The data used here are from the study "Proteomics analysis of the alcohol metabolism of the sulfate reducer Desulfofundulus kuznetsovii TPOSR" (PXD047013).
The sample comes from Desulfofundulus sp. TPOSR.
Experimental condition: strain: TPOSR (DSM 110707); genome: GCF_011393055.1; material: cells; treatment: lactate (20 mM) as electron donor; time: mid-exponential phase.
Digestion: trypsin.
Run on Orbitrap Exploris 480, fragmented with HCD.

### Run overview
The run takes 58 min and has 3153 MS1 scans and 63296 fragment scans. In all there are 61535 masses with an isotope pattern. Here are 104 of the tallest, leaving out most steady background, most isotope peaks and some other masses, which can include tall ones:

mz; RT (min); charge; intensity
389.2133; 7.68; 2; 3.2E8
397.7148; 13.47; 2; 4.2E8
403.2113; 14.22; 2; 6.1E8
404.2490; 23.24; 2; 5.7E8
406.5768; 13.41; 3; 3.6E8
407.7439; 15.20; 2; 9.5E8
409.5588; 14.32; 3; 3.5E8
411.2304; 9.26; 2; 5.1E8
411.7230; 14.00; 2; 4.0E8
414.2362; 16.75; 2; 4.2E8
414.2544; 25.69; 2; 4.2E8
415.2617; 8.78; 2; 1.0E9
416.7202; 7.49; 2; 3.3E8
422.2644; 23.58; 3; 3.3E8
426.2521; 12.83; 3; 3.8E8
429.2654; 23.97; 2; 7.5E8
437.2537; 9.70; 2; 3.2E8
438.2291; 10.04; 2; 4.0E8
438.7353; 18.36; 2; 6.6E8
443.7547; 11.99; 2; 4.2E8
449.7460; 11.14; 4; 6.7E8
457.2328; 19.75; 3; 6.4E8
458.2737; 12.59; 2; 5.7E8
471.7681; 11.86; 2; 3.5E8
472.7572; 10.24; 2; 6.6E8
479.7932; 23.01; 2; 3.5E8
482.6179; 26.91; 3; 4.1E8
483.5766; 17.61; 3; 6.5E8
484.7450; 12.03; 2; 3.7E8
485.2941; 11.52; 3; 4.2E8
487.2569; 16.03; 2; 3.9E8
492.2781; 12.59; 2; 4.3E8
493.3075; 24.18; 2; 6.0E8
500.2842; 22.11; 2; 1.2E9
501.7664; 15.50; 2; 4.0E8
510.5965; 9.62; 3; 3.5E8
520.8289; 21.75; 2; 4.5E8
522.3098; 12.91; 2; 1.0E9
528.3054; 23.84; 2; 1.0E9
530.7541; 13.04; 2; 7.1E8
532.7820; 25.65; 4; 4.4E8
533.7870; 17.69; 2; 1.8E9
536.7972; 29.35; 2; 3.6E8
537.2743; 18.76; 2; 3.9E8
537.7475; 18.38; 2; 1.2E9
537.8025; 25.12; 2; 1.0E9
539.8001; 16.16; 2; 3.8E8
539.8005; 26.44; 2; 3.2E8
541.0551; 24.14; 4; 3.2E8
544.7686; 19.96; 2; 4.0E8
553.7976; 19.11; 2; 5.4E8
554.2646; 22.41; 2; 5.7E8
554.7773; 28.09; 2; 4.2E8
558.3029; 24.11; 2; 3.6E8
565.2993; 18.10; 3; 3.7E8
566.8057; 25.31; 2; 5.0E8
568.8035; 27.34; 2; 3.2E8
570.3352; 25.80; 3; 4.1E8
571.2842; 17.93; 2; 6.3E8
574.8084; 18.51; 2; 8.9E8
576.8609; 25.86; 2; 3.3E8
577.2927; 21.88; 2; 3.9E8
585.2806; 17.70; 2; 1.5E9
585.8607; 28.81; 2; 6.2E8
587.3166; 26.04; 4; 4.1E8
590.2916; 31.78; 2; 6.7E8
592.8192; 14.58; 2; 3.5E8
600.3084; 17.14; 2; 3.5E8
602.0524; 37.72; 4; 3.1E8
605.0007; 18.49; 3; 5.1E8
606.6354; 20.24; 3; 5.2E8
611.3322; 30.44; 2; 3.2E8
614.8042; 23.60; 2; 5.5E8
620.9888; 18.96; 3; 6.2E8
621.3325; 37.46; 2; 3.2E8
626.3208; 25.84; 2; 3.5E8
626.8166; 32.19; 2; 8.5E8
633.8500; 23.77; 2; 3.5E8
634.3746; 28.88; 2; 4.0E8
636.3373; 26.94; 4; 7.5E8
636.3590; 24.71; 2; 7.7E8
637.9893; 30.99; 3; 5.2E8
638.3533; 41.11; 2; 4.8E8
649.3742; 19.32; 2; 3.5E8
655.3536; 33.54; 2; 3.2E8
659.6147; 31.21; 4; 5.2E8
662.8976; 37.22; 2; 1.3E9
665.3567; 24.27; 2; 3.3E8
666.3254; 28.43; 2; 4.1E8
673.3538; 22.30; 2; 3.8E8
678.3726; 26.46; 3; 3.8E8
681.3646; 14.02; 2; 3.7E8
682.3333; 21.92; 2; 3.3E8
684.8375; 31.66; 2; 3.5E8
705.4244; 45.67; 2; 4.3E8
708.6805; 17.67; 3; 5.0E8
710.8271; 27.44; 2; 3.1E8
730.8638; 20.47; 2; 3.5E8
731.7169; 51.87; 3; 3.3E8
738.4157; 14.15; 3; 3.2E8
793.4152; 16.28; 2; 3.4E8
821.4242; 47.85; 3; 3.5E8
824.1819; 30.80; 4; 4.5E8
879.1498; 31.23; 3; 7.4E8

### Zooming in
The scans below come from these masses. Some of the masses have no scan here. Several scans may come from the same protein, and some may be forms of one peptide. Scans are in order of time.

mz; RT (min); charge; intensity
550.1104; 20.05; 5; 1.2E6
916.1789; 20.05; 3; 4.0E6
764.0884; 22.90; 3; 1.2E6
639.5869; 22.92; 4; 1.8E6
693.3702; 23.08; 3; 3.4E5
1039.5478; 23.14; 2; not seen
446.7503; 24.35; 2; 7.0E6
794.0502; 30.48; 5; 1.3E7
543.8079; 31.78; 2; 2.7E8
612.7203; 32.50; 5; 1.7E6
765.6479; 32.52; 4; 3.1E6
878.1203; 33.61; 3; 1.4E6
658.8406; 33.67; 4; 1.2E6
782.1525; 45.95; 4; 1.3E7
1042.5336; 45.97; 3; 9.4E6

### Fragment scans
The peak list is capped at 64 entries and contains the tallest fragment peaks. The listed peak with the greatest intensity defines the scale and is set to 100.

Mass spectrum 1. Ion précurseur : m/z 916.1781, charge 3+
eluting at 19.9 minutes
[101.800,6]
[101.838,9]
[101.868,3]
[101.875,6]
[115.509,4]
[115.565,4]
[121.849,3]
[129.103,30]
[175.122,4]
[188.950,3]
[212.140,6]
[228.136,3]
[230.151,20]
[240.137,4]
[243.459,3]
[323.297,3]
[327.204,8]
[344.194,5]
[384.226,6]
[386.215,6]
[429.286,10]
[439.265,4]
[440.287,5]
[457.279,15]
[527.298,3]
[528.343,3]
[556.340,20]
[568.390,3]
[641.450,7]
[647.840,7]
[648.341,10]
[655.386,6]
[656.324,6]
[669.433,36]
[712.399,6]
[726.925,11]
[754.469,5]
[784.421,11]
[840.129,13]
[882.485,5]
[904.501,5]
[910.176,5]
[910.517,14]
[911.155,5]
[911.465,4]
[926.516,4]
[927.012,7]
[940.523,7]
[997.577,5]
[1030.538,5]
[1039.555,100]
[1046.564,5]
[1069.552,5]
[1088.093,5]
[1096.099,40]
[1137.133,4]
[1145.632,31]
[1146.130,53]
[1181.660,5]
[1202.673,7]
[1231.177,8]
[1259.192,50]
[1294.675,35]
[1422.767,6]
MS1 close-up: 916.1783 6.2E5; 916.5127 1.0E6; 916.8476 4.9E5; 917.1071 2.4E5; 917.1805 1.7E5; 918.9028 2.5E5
Peptide call: TKGGIVLPETAKEKPQEGEVVAVGPGR (confident, 99%)
Protein: Co-chaperonin GroES (groES, A0A1M6E6F8, Desulfofundulus thermosubterraneus)
What each peak is: {"175.122": "y1+", "386.215": "y4+", "655.386": "y7+", "754.469": "y8+", "940.523": "y10+", "1069.552": "y11+", "1294.675": "y13+", "647.840": "y13++", "1422.767": "y14+", "926.516": "y18++", "1039.555": "y20++", "1145.632": "y22++", "1259.192": "y25++", "230.151": "b2+", "344.194": "b4+", "457.279": "b5+", "556.340": "b6+", "669.433": "b7+", "726.925": "b14++", "1046.564": "b20++", "1096.099": "b21++", "1030.538": "y20-H2O++", "212.140": "b2-H2O+", "439.265": "b5-H2O+", "429.286": "a5+", "910.176": "prec-H2O+++", "910.517": "prec-NH3+++", "228.136": "internal-GGI", "327.204": "internal-GGIV", "656.324": "internal-PETAKE", "648.341": "y13++ M+1", "927.012": "y18++ M+1", "1146.130": "y22++ M+1"}

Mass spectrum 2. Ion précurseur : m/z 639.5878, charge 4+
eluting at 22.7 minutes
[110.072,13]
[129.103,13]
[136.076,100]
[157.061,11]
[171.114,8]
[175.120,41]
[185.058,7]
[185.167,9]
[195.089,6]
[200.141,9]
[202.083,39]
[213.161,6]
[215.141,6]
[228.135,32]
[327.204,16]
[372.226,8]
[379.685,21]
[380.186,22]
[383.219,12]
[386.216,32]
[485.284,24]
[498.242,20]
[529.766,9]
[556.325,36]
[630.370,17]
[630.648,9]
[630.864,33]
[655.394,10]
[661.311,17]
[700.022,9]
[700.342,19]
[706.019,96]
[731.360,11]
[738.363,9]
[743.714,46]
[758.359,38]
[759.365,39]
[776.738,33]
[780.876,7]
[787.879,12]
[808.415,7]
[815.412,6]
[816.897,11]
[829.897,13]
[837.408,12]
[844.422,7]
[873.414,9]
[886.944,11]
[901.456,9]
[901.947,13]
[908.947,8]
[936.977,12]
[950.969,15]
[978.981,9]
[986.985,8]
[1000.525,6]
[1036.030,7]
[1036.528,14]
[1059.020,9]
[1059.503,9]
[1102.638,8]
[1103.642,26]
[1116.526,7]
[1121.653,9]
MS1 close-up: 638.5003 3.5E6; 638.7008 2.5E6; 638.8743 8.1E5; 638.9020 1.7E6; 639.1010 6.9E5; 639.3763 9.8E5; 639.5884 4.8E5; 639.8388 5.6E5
Peptide call: GGIVLPETAKEKPQEGEVVAVGPGR and a potassium ion in place of a proton (+37.956 Da), position not fixed by the fragments (possible, 40%)
Protein: Co-chaperonin GroES (groES, A0A1M6E6F8, Desulfofundulus thermosubterraneus), if the peptide is right
What each peak is: {"175.120": "y1+", "386.216": "y4+", "485.284": "y5+", "556.325": "y6+", "655.394": "y7+", "706.019": "y20+++", "743.714": "y21+++", "776.738": "y22+++", "228.135": "b3+", "327.204": "b4+", "808.415": "b15++", "901.456": "b17++", "950.969": "b18++", "1000.525": "b19++", "1036.030": "b20++", "1116.526": "b11-NH3+", "200.141": "a3+", "1036.528": "b20++ M+1"}

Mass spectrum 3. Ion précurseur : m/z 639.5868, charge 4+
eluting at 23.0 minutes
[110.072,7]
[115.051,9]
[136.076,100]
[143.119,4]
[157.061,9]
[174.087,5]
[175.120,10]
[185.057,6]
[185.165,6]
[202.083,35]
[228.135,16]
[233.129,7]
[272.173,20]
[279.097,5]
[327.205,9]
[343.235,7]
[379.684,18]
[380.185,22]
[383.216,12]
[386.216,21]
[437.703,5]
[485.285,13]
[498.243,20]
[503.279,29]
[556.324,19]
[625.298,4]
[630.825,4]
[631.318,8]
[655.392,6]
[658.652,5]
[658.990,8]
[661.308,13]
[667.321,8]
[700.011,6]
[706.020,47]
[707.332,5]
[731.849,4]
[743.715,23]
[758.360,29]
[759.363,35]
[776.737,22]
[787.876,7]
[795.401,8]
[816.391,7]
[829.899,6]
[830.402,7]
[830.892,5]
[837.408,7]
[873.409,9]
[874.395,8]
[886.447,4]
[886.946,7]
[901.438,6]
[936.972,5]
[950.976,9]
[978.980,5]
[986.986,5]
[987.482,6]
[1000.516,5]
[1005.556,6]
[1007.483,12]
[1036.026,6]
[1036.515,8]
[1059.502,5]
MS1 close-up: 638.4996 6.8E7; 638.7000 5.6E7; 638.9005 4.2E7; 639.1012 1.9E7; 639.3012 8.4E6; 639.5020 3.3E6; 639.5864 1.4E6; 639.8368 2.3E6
Peptide call: GGIVLPETAKEKPQEGEVVAVGPGR and a calcium ion in place of two protons (+37.947 Da), position not fixed by the fragments (possible, 40%)
Protein: Co-chaperonin GroES (groES, A0A1M6E6F8, Desulfofundulus thermosubterraneus), if the peptide is right
What each peak is: {"175.120": "y1+", "386.216": "y4+", "485.285": "y5+", "556.324": "y6+", "655.392": "y7+", "706.020": "y20+++", "743.715": "y21+++", "776.737": "y22+++", "115.051": "b2+", "228.135": "b3+", "327.205": "b4+", "901.438": "b17++", "950.976": "b18++", "1000.516": "b19++", "1036.026": "b20++", "886.447": "y17-NH3++", "936.972": "y18-NH3++", "886.946": "y17-NH3++ M+1"}

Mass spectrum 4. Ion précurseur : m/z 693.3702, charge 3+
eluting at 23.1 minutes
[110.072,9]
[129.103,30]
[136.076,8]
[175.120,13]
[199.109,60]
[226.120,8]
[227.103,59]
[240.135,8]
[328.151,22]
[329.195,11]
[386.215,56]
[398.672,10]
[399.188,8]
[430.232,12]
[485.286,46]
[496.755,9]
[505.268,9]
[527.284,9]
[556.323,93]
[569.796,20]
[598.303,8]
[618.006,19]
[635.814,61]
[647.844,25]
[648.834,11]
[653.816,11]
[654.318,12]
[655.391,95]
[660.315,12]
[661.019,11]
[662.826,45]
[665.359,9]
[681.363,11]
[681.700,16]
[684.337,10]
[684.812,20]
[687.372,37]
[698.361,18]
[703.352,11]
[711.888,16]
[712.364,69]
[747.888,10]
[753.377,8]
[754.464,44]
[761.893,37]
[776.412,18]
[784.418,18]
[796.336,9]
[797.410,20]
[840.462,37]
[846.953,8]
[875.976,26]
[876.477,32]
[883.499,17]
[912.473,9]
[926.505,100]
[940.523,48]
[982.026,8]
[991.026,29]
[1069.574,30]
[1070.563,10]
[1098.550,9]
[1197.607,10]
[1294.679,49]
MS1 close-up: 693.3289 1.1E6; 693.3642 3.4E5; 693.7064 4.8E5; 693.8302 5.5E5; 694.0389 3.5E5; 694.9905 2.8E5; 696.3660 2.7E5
Relative to scan 1, the neutral mass is about 668.42 Da lighter. The peaks in common include that scan's y4+, y7+, y8+, y10+, y11+, y13+, y13++ and y18++. Shifted by that mass, divided by the ion's charge: scan 1's b20++ to 712.364 (b13++ here), b21++ to 761.893 (b14++ here).
Peptide call: PETAKEKPQEGEVVAVGPGR (confident, 99%)
Protein: Co-chaperonin GroES (groES, A0A1M6E6F8, Desulfofundulus thermosubterraneus)
What each peak is: {"175.120": "y1+", "329.195": "y3+", "386.215": "y4+", "485.286": "y5+", "556.323": "y6+", "655.391": "y7+", "754.464": "y8+", "883.499": "y9+", "940.523": "y10+", "1069.574": "y11+", "1294.679": "y13+", "647.844": "y13++", "711.888": "y14++", "776.412": "y15++", "840.462": "y16++", "875.976": "y17++", "926.505": "y18++", "618.006": "y18+++", "991.026": "y19++", "661.019": "y19+++", "227.103": "b2+", "328.151": "b3+", "399.188": "b4+", "527.284": "b5+", "784.418": "b7+", "505.268": "b9++", "569.796": "b10++", "598.303": "b11++", "662.826": "b12++", "712.364": "b13++", "761.893": "b14++", "797.410": "b15++", "846.953": "b16++", "982.026": "y19-H2O++", "496.755": "b9-NH3++", "653.816": "b12-H2O++", "654.318": "b12-NH3++", "703.352": "b13-H2O++", "753.377": "b14-NH3++", "199.109": "a2+", "687.372": "prec-H2O+++", "226.120": "internal-PQ", "430.232": "internal-ETAK", "876.477": "y17++ M+1"}

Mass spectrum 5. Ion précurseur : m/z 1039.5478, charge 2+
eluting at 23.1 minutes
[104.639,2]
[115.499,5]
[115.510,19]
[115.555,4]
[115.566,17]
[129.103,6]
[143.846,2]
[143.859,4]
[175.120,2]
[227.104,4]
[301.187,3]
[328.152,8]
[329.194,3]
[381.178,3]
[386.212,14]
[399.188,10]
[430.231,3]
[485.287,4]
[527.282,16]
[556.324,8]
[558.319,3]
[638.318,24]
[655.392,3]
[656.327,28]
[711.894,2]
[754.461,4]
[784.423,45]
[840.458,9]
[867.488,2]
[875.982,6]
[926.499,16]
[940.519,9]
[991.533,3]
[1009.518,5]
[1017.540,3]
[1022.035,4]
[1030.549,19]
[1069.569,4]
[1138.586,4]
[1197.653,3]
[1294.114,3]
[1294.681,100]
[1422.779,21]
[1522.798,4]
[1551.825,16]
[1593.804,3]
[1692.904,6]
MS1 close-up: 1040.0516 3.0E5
The same neutral mass as scan 4, at another charge and at about the same time. Recurring here: that scan's y8+, y10+, y11+, y13+, y14++, y16++, y17++ and y18++.
Peptide call: PETAKEKPQEGEVVAVGPGR (confident, 99%)
Protein: Co-chaperonin GroES (groES, A0A1M6E6F8, Desulfofundulus thermosubterraneus)
What each peak is: {"175.120": "y1+", "329.194": "y3+", "386.212": "y4+", "485.287": "y5+", "556.324": "y6+", "655.392": "y7+", "754.461": "y8+", "940.519": "y10+", "1069.569": "y11+", "1294.681": "y13+", "1422.779": "y14+", "711.894": "y14++", "1551.825": "y15+", "840.458": "y16++", "875.982": "y17++", "926.499": "y18++", "227.104": "b2+", "328.152": "b3+", "399.188": "b4+", "527.282": "b5+", "656.327": "b6+", "784.423": "b7+", "1009.518": "b9+", "1138.586": "b10+", "1522.798": "b14+", "1593.804": "b15+", "1692.904": "b16+", "381.178": "b4-H2O+", "638.318": "b6-H2O+", "991.533": "b9-H2O+", "1030.549": "prec-H2O++", "301.187": "internal-TAK", "430.231": "internal-ETAK"}

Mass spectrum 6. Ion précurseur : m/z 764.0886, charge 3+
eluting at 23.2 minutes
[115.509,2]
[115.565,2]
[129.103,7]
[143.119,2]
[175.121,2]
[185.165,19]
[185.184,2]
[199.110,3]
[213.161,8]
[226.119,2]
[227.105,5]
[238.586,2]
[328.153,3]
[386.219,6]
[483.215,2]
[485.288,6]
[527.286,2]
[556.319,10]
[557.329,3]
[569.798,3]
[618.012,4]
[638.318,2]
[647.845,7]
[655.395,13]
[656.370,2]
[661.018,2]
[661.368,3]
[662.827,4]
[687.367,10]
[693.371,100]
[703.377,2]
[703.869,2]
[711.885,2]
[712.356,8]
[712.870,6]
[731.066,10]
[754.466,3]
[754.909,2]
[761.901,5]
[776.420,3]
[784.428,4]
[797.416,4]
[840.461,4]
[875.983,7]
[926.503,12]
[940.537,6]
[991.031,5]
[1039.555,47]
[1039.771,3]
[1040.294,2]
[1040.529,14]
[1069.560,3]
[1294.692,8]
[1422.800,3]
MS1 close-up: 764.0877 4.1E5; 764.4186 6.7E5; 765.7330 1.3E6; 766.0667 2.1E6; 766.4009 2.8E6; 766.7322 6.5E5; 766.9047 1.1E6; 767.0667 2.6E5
Relative to scan 4, this peptide measures about 212.16 Da heavier. Shared peaks include that scan's y13++, y14++, y15++, y16++, y17++, y18++, y19++ and y19+++.
Peptide call: VLPETAKEKPQEGEVVAVGPGR (confident, 99%)
Protein: Co-chaperonin GroES (groES, A0A1M6E6F8, Desulfofundulus thermosubterraneus)
What each peak is: {"175.121": "y1+", "386.219": "y4+", "485.288": "y5+", "556.319": "y6+", "655.395": "y7+", "754.466": "y8+", "940.537": "y10+", "1069.560": "y11+", "1294.692": "y13+", "647.845": "y13++", "1422.800": "y14+", "711.885": "y14++", "776.420": "y15++", "840.461": "y16++", "875.983": "y17++", "926.503": "y18++", "991.031": "y19++", "661.018": "y19+++", "1039.555": "y20++", "693.371": "y20+++", "731.066": "y21+++", "213.161": "b2+", "703.377": "y14-NH3++", "185.165": "a2+", "199.110": "internal-PE-CO", "226.119": "internal-PQ", "227.105": "internal-PE", "328.153": "internal-PET", "527.286": "internal-PETAK"}

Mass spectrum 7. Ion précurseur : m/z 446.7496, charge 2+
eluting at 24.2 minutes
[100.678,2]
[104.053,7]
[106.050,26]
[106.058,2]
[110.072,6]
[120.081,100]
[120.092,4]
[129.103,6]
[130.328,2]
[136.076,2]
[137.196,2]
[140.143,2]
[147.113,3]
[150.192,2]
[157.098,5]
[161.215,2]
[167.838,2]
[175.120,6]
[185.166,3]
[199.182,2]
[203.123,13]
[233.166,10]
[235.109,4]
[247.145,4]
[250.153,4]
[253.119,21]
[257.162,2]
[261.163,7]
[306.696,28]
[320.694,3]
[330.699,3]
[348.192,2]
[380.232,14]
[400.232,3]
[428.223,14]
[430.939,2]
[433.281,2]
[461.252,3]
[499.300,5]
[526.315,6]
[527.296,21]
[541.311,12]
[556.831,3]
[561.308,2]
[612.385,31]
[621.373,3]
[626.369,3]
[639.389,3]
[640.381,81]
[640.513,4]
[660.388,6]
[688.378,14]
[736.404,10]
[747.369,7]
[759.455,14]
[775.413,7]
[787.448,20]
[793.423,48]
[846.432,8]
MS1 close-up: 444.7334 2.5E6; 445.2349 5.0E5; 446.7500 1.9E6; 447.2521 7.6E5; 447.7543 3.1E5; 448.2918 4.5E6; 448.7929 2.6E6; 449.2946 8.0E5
Peptide call: VGDRVLFS (confident, 99%)
Protein: Co-chaperonin GroES (groES, A0A1M6E6F8, Desulfofundulus thermosubterraneus)
What each peak is: {"106.050": "y1+", "253.119": "y2+", "621.373": "y5+", "736.404": "y6+", "793.423": "y7+", "157.098": "b2+", "428.223": "b4+", "527.296": "b5+", "640.381": "b6+", "320.694": "b6++", "787.448": "b7+", "235.109": "y2-H2O+", "348.192": "y3-H2O+", "775.413": "y7-H2O+", "129.103": "a2+", "400.232": "a4+", "499.300": "a5+", "612.385": "a6+", "759.455": "a7+", "233.166": "internal-LF-CO", "261.163": "internal-LF", "120.081": "imm. F"}

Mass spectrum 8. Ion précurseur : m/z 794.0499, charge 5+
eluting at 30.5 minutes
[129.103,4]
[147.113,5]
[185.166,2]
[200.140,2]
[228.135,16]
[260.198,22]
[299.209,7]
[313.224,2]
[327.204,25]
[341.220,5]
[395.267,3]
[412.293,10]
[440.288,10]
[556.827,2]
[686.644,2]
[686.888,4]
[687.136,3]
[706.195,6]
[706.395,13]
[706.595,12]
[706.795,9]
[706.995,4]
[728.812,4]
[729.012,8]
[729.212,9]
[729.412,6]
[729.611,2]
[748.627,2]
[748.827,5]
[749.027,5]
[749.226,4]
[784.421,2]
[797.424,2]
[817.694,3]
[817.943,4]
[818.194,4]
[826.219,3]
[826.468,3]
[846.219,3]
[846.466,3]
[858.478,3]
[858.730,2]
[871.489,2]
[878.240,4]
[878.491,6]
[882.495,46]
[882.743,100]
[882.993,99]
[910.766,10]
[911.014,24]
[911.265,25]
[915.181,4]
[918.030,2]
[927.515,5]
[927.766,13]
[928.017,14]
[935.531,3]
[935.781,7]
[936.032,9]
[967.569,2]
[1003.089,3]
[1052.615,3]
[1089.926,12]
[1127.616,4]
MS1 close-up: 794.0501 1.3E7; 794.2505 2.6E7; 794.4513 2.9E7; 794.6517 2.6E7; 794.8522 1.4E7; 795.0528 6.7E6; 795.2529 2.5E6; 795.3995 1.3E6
Peptide call: GGIVLPETAKEKPQEGEVVAVGPGRLLENGTRVPIDLK (probable, 90%)
Protein: Co-chaperonin GroES (groES, A0A1M6E6F8, Desulfofundulus thermosubterraneus)
What each peak is: {"147.113": "y1+", "260.198": "y2+", "556.827": "y10++", "918.030": "y17++", "967.569": "y18++", "1003.089": "y19++", "1052.615": "y20++", "915.181": "y26+++", "748.627": "y35^5", "228.135": "b3+", "327.204": "b4+", "440.288": "b5+", "817.943": "b16++", "871.489": "b26+++", "129.103": "y1-H2O+", "200.140": "a3+", "299.209": "a4+", "412.293": "a5+", "748.827": "y35^5 M+1", "749.027": "y35^5 M+2", "749.226": "y35^5 M+3"}

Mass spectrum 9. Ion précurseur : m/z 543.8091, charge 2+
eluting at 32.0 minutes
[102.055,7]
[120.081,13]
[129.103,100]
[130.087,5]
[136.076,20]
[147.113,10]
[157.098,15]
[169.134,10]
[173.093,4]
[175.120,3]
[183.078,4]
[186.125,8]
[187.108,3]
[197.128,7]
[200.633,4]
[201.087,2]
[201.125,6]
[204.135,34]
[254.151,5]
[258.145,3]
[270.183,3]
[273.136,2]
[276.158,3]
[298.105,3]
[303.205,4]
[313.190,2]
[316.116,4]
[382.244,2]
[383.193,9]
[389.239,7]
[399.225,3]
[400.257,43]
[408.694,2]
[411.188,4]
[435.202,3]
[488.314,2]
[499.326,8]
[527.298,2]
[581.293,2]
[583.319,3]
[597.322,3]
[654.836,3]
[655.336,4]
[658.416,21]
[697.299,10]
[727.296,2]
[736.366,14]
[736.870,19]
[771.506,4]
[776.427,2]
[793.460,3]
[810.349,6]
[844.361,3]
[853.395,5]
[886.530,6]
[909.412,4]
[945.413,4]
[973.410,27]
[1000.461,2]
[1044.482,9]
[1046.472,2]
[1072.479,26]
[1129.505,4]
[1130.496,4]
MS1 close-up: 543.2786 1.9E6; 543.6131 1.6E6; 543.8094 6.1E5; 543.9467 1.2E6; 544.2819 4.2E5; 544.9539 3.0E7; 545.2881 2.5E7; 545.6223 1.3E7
Peptide call: EADILGVIEK (confident, 99%)
Protein: Co-chaperonin GroES (groES, A0A1M6E6F8, Desulfofundulus thermosubterraneus)
What each peak is: {"147.113": "y1+", "276.158": "y2+", "389.239": "y3+", "488.314": "y4+", "658.416": "y6+", "771.506": "y7+", "886.530": "y8+", "201.087": "b2+", "316.116": "b3+", "129.103": "y1-H2O+", "130.087": "y1-NH3+", "258.145": "y2-H2O+", "183.078": "b2-H2O+", "298.105": "b3-H2O+", "411.188": "b4-H2O+", "581.293": "b6-H2O+", "793.460": "b8-H2O+", "102.055": "a1+", "173.093": "a2+"}

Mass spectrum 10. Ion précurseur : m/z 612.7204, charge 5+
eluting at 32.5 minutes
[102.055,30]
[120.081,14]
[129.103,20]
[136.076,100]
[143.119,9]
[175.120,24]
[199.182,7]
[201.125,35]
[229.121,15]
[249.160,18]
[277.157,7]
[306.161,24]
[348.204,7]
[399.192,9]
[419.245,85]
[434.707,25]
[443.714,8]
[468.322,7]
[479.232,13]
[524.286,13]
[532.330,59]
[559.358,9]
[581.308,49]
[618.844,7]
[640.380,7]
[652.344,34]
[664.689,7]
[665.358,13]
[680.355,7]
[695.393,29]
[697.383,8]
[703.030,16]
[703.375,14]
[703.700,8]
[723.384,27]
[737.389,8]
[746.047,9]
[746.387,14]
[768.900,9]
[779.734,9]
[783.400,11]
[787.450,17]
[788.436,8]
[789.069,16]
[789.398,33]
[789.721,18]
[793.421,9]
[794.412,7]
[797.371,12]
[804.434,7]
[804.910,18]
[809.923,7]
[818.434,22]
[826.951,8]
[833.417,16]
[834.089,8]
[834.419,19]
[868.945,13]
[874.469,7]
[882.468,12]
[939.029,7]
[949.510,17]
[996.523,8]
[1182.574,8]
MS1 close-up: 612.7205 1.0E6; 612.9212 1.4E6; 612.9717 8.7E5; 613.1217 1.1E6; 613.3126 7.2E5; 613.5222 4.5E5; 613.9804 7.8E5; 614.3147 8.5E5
Peptide call: VGDRVLFSKYAGNEVKIDDEEYLIMR (confident, 99%)
Protein: Co-chaperonin GroES (groES, A0A1M6E6F8, Desulfofundulus thermosubterraneus)
What each peak is: {"175.120": "y1+", "306.161": "y2+", "419.245": "y3+", "532.330": "y4+", "695.393": "y5+", "348.204": "y5++", "640.380": "b6+", "787.450": "b7+", "874.469": "b8+", "618.844": "b11++", "768.900": "b14++", "818.434": "b15++", "882.468": "b16++", "939.029": "b17++", "996.523": "b18++", "664.689": "b18+++", "703.030": "b19+++", "746.047": "b20+++", "789.069": "b21+++", "809.923": "b15-NH3++", "129.103": "a2+", "249.160": "internal-YL-CO", "277.157": "internal-YL", "102.055": "imm. E", "120.081": "imm. F", "136.076": "imm. Y", "746.387": "b20+++ M+1", "789.398": "b21+++ M+1"}
Apparently also in the isolation window: DIPETVTEASAAAGYVSR (3+), giving b2+ 229.121, y4+ 524.286, y5+ 581.308, y6+ 652.344, y7+ 723.384, y12+ 1182.574

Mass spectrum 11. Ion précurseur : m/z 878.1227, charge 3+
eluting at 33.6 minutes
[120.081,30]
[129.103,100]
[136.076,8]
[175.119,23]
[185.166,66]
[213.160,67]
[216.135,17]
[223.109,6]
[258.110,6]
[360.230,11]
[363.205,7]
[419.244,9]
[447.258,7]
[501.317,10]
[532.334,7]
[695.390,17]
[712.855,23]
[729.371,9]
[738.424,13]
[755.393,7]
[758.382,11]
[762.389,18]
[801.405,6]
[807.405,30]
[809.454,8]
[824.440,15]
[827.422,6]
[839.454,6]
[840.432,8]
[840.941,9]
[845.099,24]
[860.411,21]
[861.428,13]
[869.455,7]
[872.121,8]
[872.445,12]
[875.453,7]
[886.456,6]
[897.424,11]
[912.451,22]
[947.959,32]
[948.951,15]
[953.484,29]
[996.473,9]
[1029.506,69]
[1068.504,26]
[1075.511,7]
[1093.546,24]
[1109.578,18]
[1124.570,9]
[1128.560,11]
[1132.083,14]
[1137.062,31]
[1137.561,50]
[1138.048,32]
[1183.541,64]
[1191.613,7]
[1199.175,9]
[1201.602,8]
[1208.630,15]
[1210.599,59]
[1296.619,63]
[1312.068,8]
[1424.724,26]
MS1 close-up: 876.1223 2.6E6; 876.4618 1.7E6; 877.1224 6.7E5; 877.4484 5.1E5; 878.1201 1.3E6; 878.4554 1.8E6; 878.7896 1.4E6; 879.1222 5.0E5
Compared with scan 10, this peptide measures about 427.22 Da lighter. Shared peaks include scan 10's y1+, y3+, y4+ and y5+. Shifted by that mass: that scan's b6+ to 213.160 (b2+ here), b7+ to 360.230 (b3+ here), b8+ to 447.258 (b4+ here).
Peptide call: VLFSKYAGNEVKIDDEEYLIMR (confident, 99%)
Protein: Co-chaperonin GroES (groES, A0A1M6E6F8, Desulfofundulus thermosubterraneus)
What each peak is: {"175.119": "y1+", "419.244": "y3+", "532.334": "y4+", "695.390": "y5+", "824.440": "y6+", "953.484": "y7+", "1068.504": "y8+", "1183.541": "y9+", "1296.619": "y10+", "1424.724": "y11+", "712.855": "y11++", "762.389": "y12++", "912.451": "y15++", "947.959": "y16++", "1029.506": "y17++", "1093.546": "y18++", "1137.062": "y19++", "758.382": "y19+++", "1210.599": "y20++", "845.099": "y21+++", "213.160": "b2+", "360.230": "b3+", "447.258": "b4+", "738.424": "b6+", "809.454": "b7+", "1109.578": "b10+", "1208.630": "b11+", "840.432": "b15++", "807.405": "y6-NH3+", "1128.560": "y19-NH3++", "1201.602": "y20-H2O++", "1191.613": "b11-NH3+", "185.166": "a2+", "872.121": "prec-H2O+++", "872.445": "prec-NH3+++", "216.135": "internal-SK", "363.205": "internal-FSK", "120.081": "imm. F", "136.076": "imm. Y", "1137.561": "y19++ M+1"}

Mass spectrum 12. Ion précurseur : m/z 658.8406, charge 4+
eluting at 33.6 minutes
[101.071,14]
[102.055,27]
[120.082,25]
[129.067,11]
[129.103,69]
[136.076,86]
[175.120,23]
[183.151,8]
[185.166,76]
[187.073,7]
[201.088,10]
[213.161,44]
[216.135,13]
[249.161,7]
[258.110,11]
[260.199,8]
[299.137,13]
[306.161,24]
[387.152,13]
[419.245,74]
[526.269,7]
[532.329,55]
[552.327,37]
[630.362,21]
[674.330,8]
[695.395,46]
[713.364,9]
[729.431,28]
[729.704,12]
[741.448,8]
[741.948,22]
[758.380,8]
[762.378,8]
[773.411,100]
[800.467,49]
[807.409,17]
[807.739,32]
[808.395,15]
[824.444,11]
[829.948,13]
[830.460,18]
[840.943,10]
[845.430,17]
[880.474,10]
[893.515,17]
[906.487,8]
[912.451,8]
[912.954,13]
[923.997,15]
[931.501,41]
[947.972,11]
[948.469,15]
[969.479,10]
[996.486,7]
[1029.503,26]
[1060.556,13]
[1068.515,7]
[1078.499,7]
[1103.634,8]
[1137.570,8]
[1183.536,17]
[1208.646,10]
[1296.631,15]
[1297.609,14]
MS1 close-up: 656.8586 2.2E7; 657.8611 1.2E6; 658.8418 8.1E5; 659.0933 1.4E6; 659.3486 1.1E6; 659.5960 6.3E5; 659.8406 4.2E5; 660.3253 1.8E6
Same neutral mass as scan 11, at another charge and at about the same time. Recurring here: scan 11's y6+, y8+, y9+, y10+, y15++, y16++, y17++ and y19+++.
Peptide call: VLFSKYAGNEVKIDDEEYLIMR (confident, 99%)
Protein: Co-chaperonin GroES (groES, A0A1M6E6F8, Desulfofundulus thermosubterraneus)
What each peak is: {"175.120": "y1+", "306.161": "y2+", "419.245": "y3+", "532.329": "y4+", "695.395": "y5+", "824.444": "y6+", "1068.515": "y8+", "1183.536": "y9+", "1296.631": "y10+", "912.451": "y15++", "947.972": "y16++", "1029.503": "y17++", "758.380": "y19+++", "807.409": "y20+++", "213.161": "b2+", "1208.646": "b11+", "969.479": "b17++", "185.166": "a2+", "101.071": "internal-AG-CO", "129.067": "internal-AG", "216.135": "internal-SK", "526.269": "internal-FSKY", "102.055": "imm. E", "120.082": "imm. F", "136.076": "imm. Y", "807.739": "y20+++ M+1", "912.954": "y15++ M+1", "948.469": "y16++ M+1"}

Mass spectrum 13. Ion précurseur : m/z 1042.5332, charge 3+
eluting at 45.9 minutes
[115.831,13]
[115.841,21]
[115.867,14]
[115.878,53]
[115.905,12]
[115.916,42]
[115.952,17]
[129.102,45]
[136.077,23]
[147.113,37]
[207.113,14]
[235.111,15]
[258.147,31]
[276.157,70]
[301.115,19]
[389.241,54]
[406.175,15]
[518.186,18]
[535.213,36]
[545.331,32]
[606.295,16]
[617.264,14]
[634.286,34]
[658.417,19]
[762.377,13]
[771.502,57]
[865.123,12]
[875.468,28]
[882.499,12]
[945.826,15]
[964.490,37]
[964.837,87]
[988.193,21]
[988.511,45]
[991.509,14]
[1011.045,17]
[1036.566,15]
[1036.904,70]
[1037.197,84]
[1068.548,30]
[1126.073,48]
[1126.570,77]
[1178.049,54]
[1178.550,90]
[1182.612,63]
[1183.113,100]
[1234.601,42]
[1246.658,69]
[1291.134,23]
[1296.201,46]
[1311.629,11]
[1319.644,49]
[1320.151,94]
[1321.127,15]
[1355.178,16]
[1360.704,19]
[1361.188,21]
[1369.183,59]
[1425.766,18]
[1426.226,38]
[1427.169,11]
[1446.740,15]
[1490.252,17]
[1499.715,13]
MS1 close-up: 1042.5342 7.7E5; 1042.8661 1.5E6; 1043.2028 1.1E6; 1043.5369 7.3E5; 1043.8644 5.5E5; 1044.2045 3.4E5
Relative to scan 9, this peptide measures about 2038.97 Da heavier. Recurring here: scan 9's y1+, y2+, y3+, y6+ and y7+.
Peptide call: YAGNEVKIDDEEYLIMREADILGVIEK (confident, 99%)
Protein: Co-chaperonin GroES (groES, A0A1M6E6F8, Desulfofundulus thermosubterraneus)
What each peak is: {"147.113": "y1+", "276.157": "y2+", "389.241": "y3+", "545.331": "y5+", "658.417": "y6+", "771.502": "y7+", "1011.045": "y17++", "1068.548": "y18++", "1126.073": "y19++", "1182.612": "y20++", "1246.658": "y21++", "1296.201": "y22++", "1360.704": "y23++", "235.111": "b2+", "406.175": "b4+", "535.213": "b5+", "634.286": "b6+", "762.377": "b7+", "875.468": "b8+", "1178.049": "b20++", "1234.601": "b21++", "1291.134": "b22++", "1319.644": "b23++", "1369.183": "b24++", "1490.252": "b26++", "129.102": "y1-H2O+", "258.147": "y2-H2O+", "518.186": "b5-NH3+", "617.264": "b6-NH3+", "207.113": "a2+", "606.295": "a6+", "301.115": "internal-GNE", "136.077": "imm. Y", "1126.570": "y19++ M+1", "1178.550": "b20++ M+1", "1183.113": "y20++ M+1", "1320.151": "b23++ M+1"}

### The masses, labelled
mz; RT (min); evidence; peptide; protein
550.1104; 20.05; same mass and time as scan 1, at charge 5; TKGGIVLPETAKEKPQEGEVVAVGPGR; groES
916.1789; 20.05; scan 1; TKGGIVLPETAKEKPQEGEVVAVGPGR; groES
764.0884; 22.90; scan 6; VLPETAKEKPQEGEVVAVGPGR; groES
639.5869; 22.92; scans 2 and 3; GGIVLPETAKEKPQEGEVVAVGPGR and a potassium ion in place of a proton (+37.956 Da), position not fixed by the fragments (only a guess); groES, if the peptide is right
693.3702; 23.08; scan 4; PETAKEKPQEGEVVAVGPGR; groES
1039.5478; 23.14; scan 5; PETAKEKPQEGEVVAVGPGR; groES
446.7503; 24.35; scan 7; VGDRVLFS; groES
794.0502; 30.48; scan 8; GGIVLPETAKEKPQEGEVVAVGPGRLLENGTRVPIDLK; groES
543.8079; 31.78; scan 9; EADILGVIEK; groES
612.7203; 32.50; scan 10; VGDRVLFSKYAGNEVKIDDEEYLIMR; groES
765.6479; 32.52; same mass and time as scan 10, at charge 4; VGDRVLFSKYAGNEVKIDDEEYLIMR; groES
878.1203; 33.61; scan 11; VLFSKYAGNEVKIDDEEYLIMR; groES
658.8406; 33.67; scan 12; VLFSKYAGNEVKIDDEEYLIMR; groES
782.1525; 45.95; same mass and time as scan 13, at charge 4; YAGNEVKIDDEEYLIMREADILGVIEK; groES
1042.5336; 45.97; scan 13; YAGNEVKIDDEEYLIMREADILGVIEK; groES

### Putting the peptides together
- Scans 1, 4, 5, 6, 7, 8, 9, 10, 11, 12 and 13: 9 peptides of Co-chaperonin GroES (groES, A0A1M6E6F8, Desulfofundulus thermosubterraneus). These scans cover residues 21-96 of its 96 residues. Scans 2 and 3 may belong here too.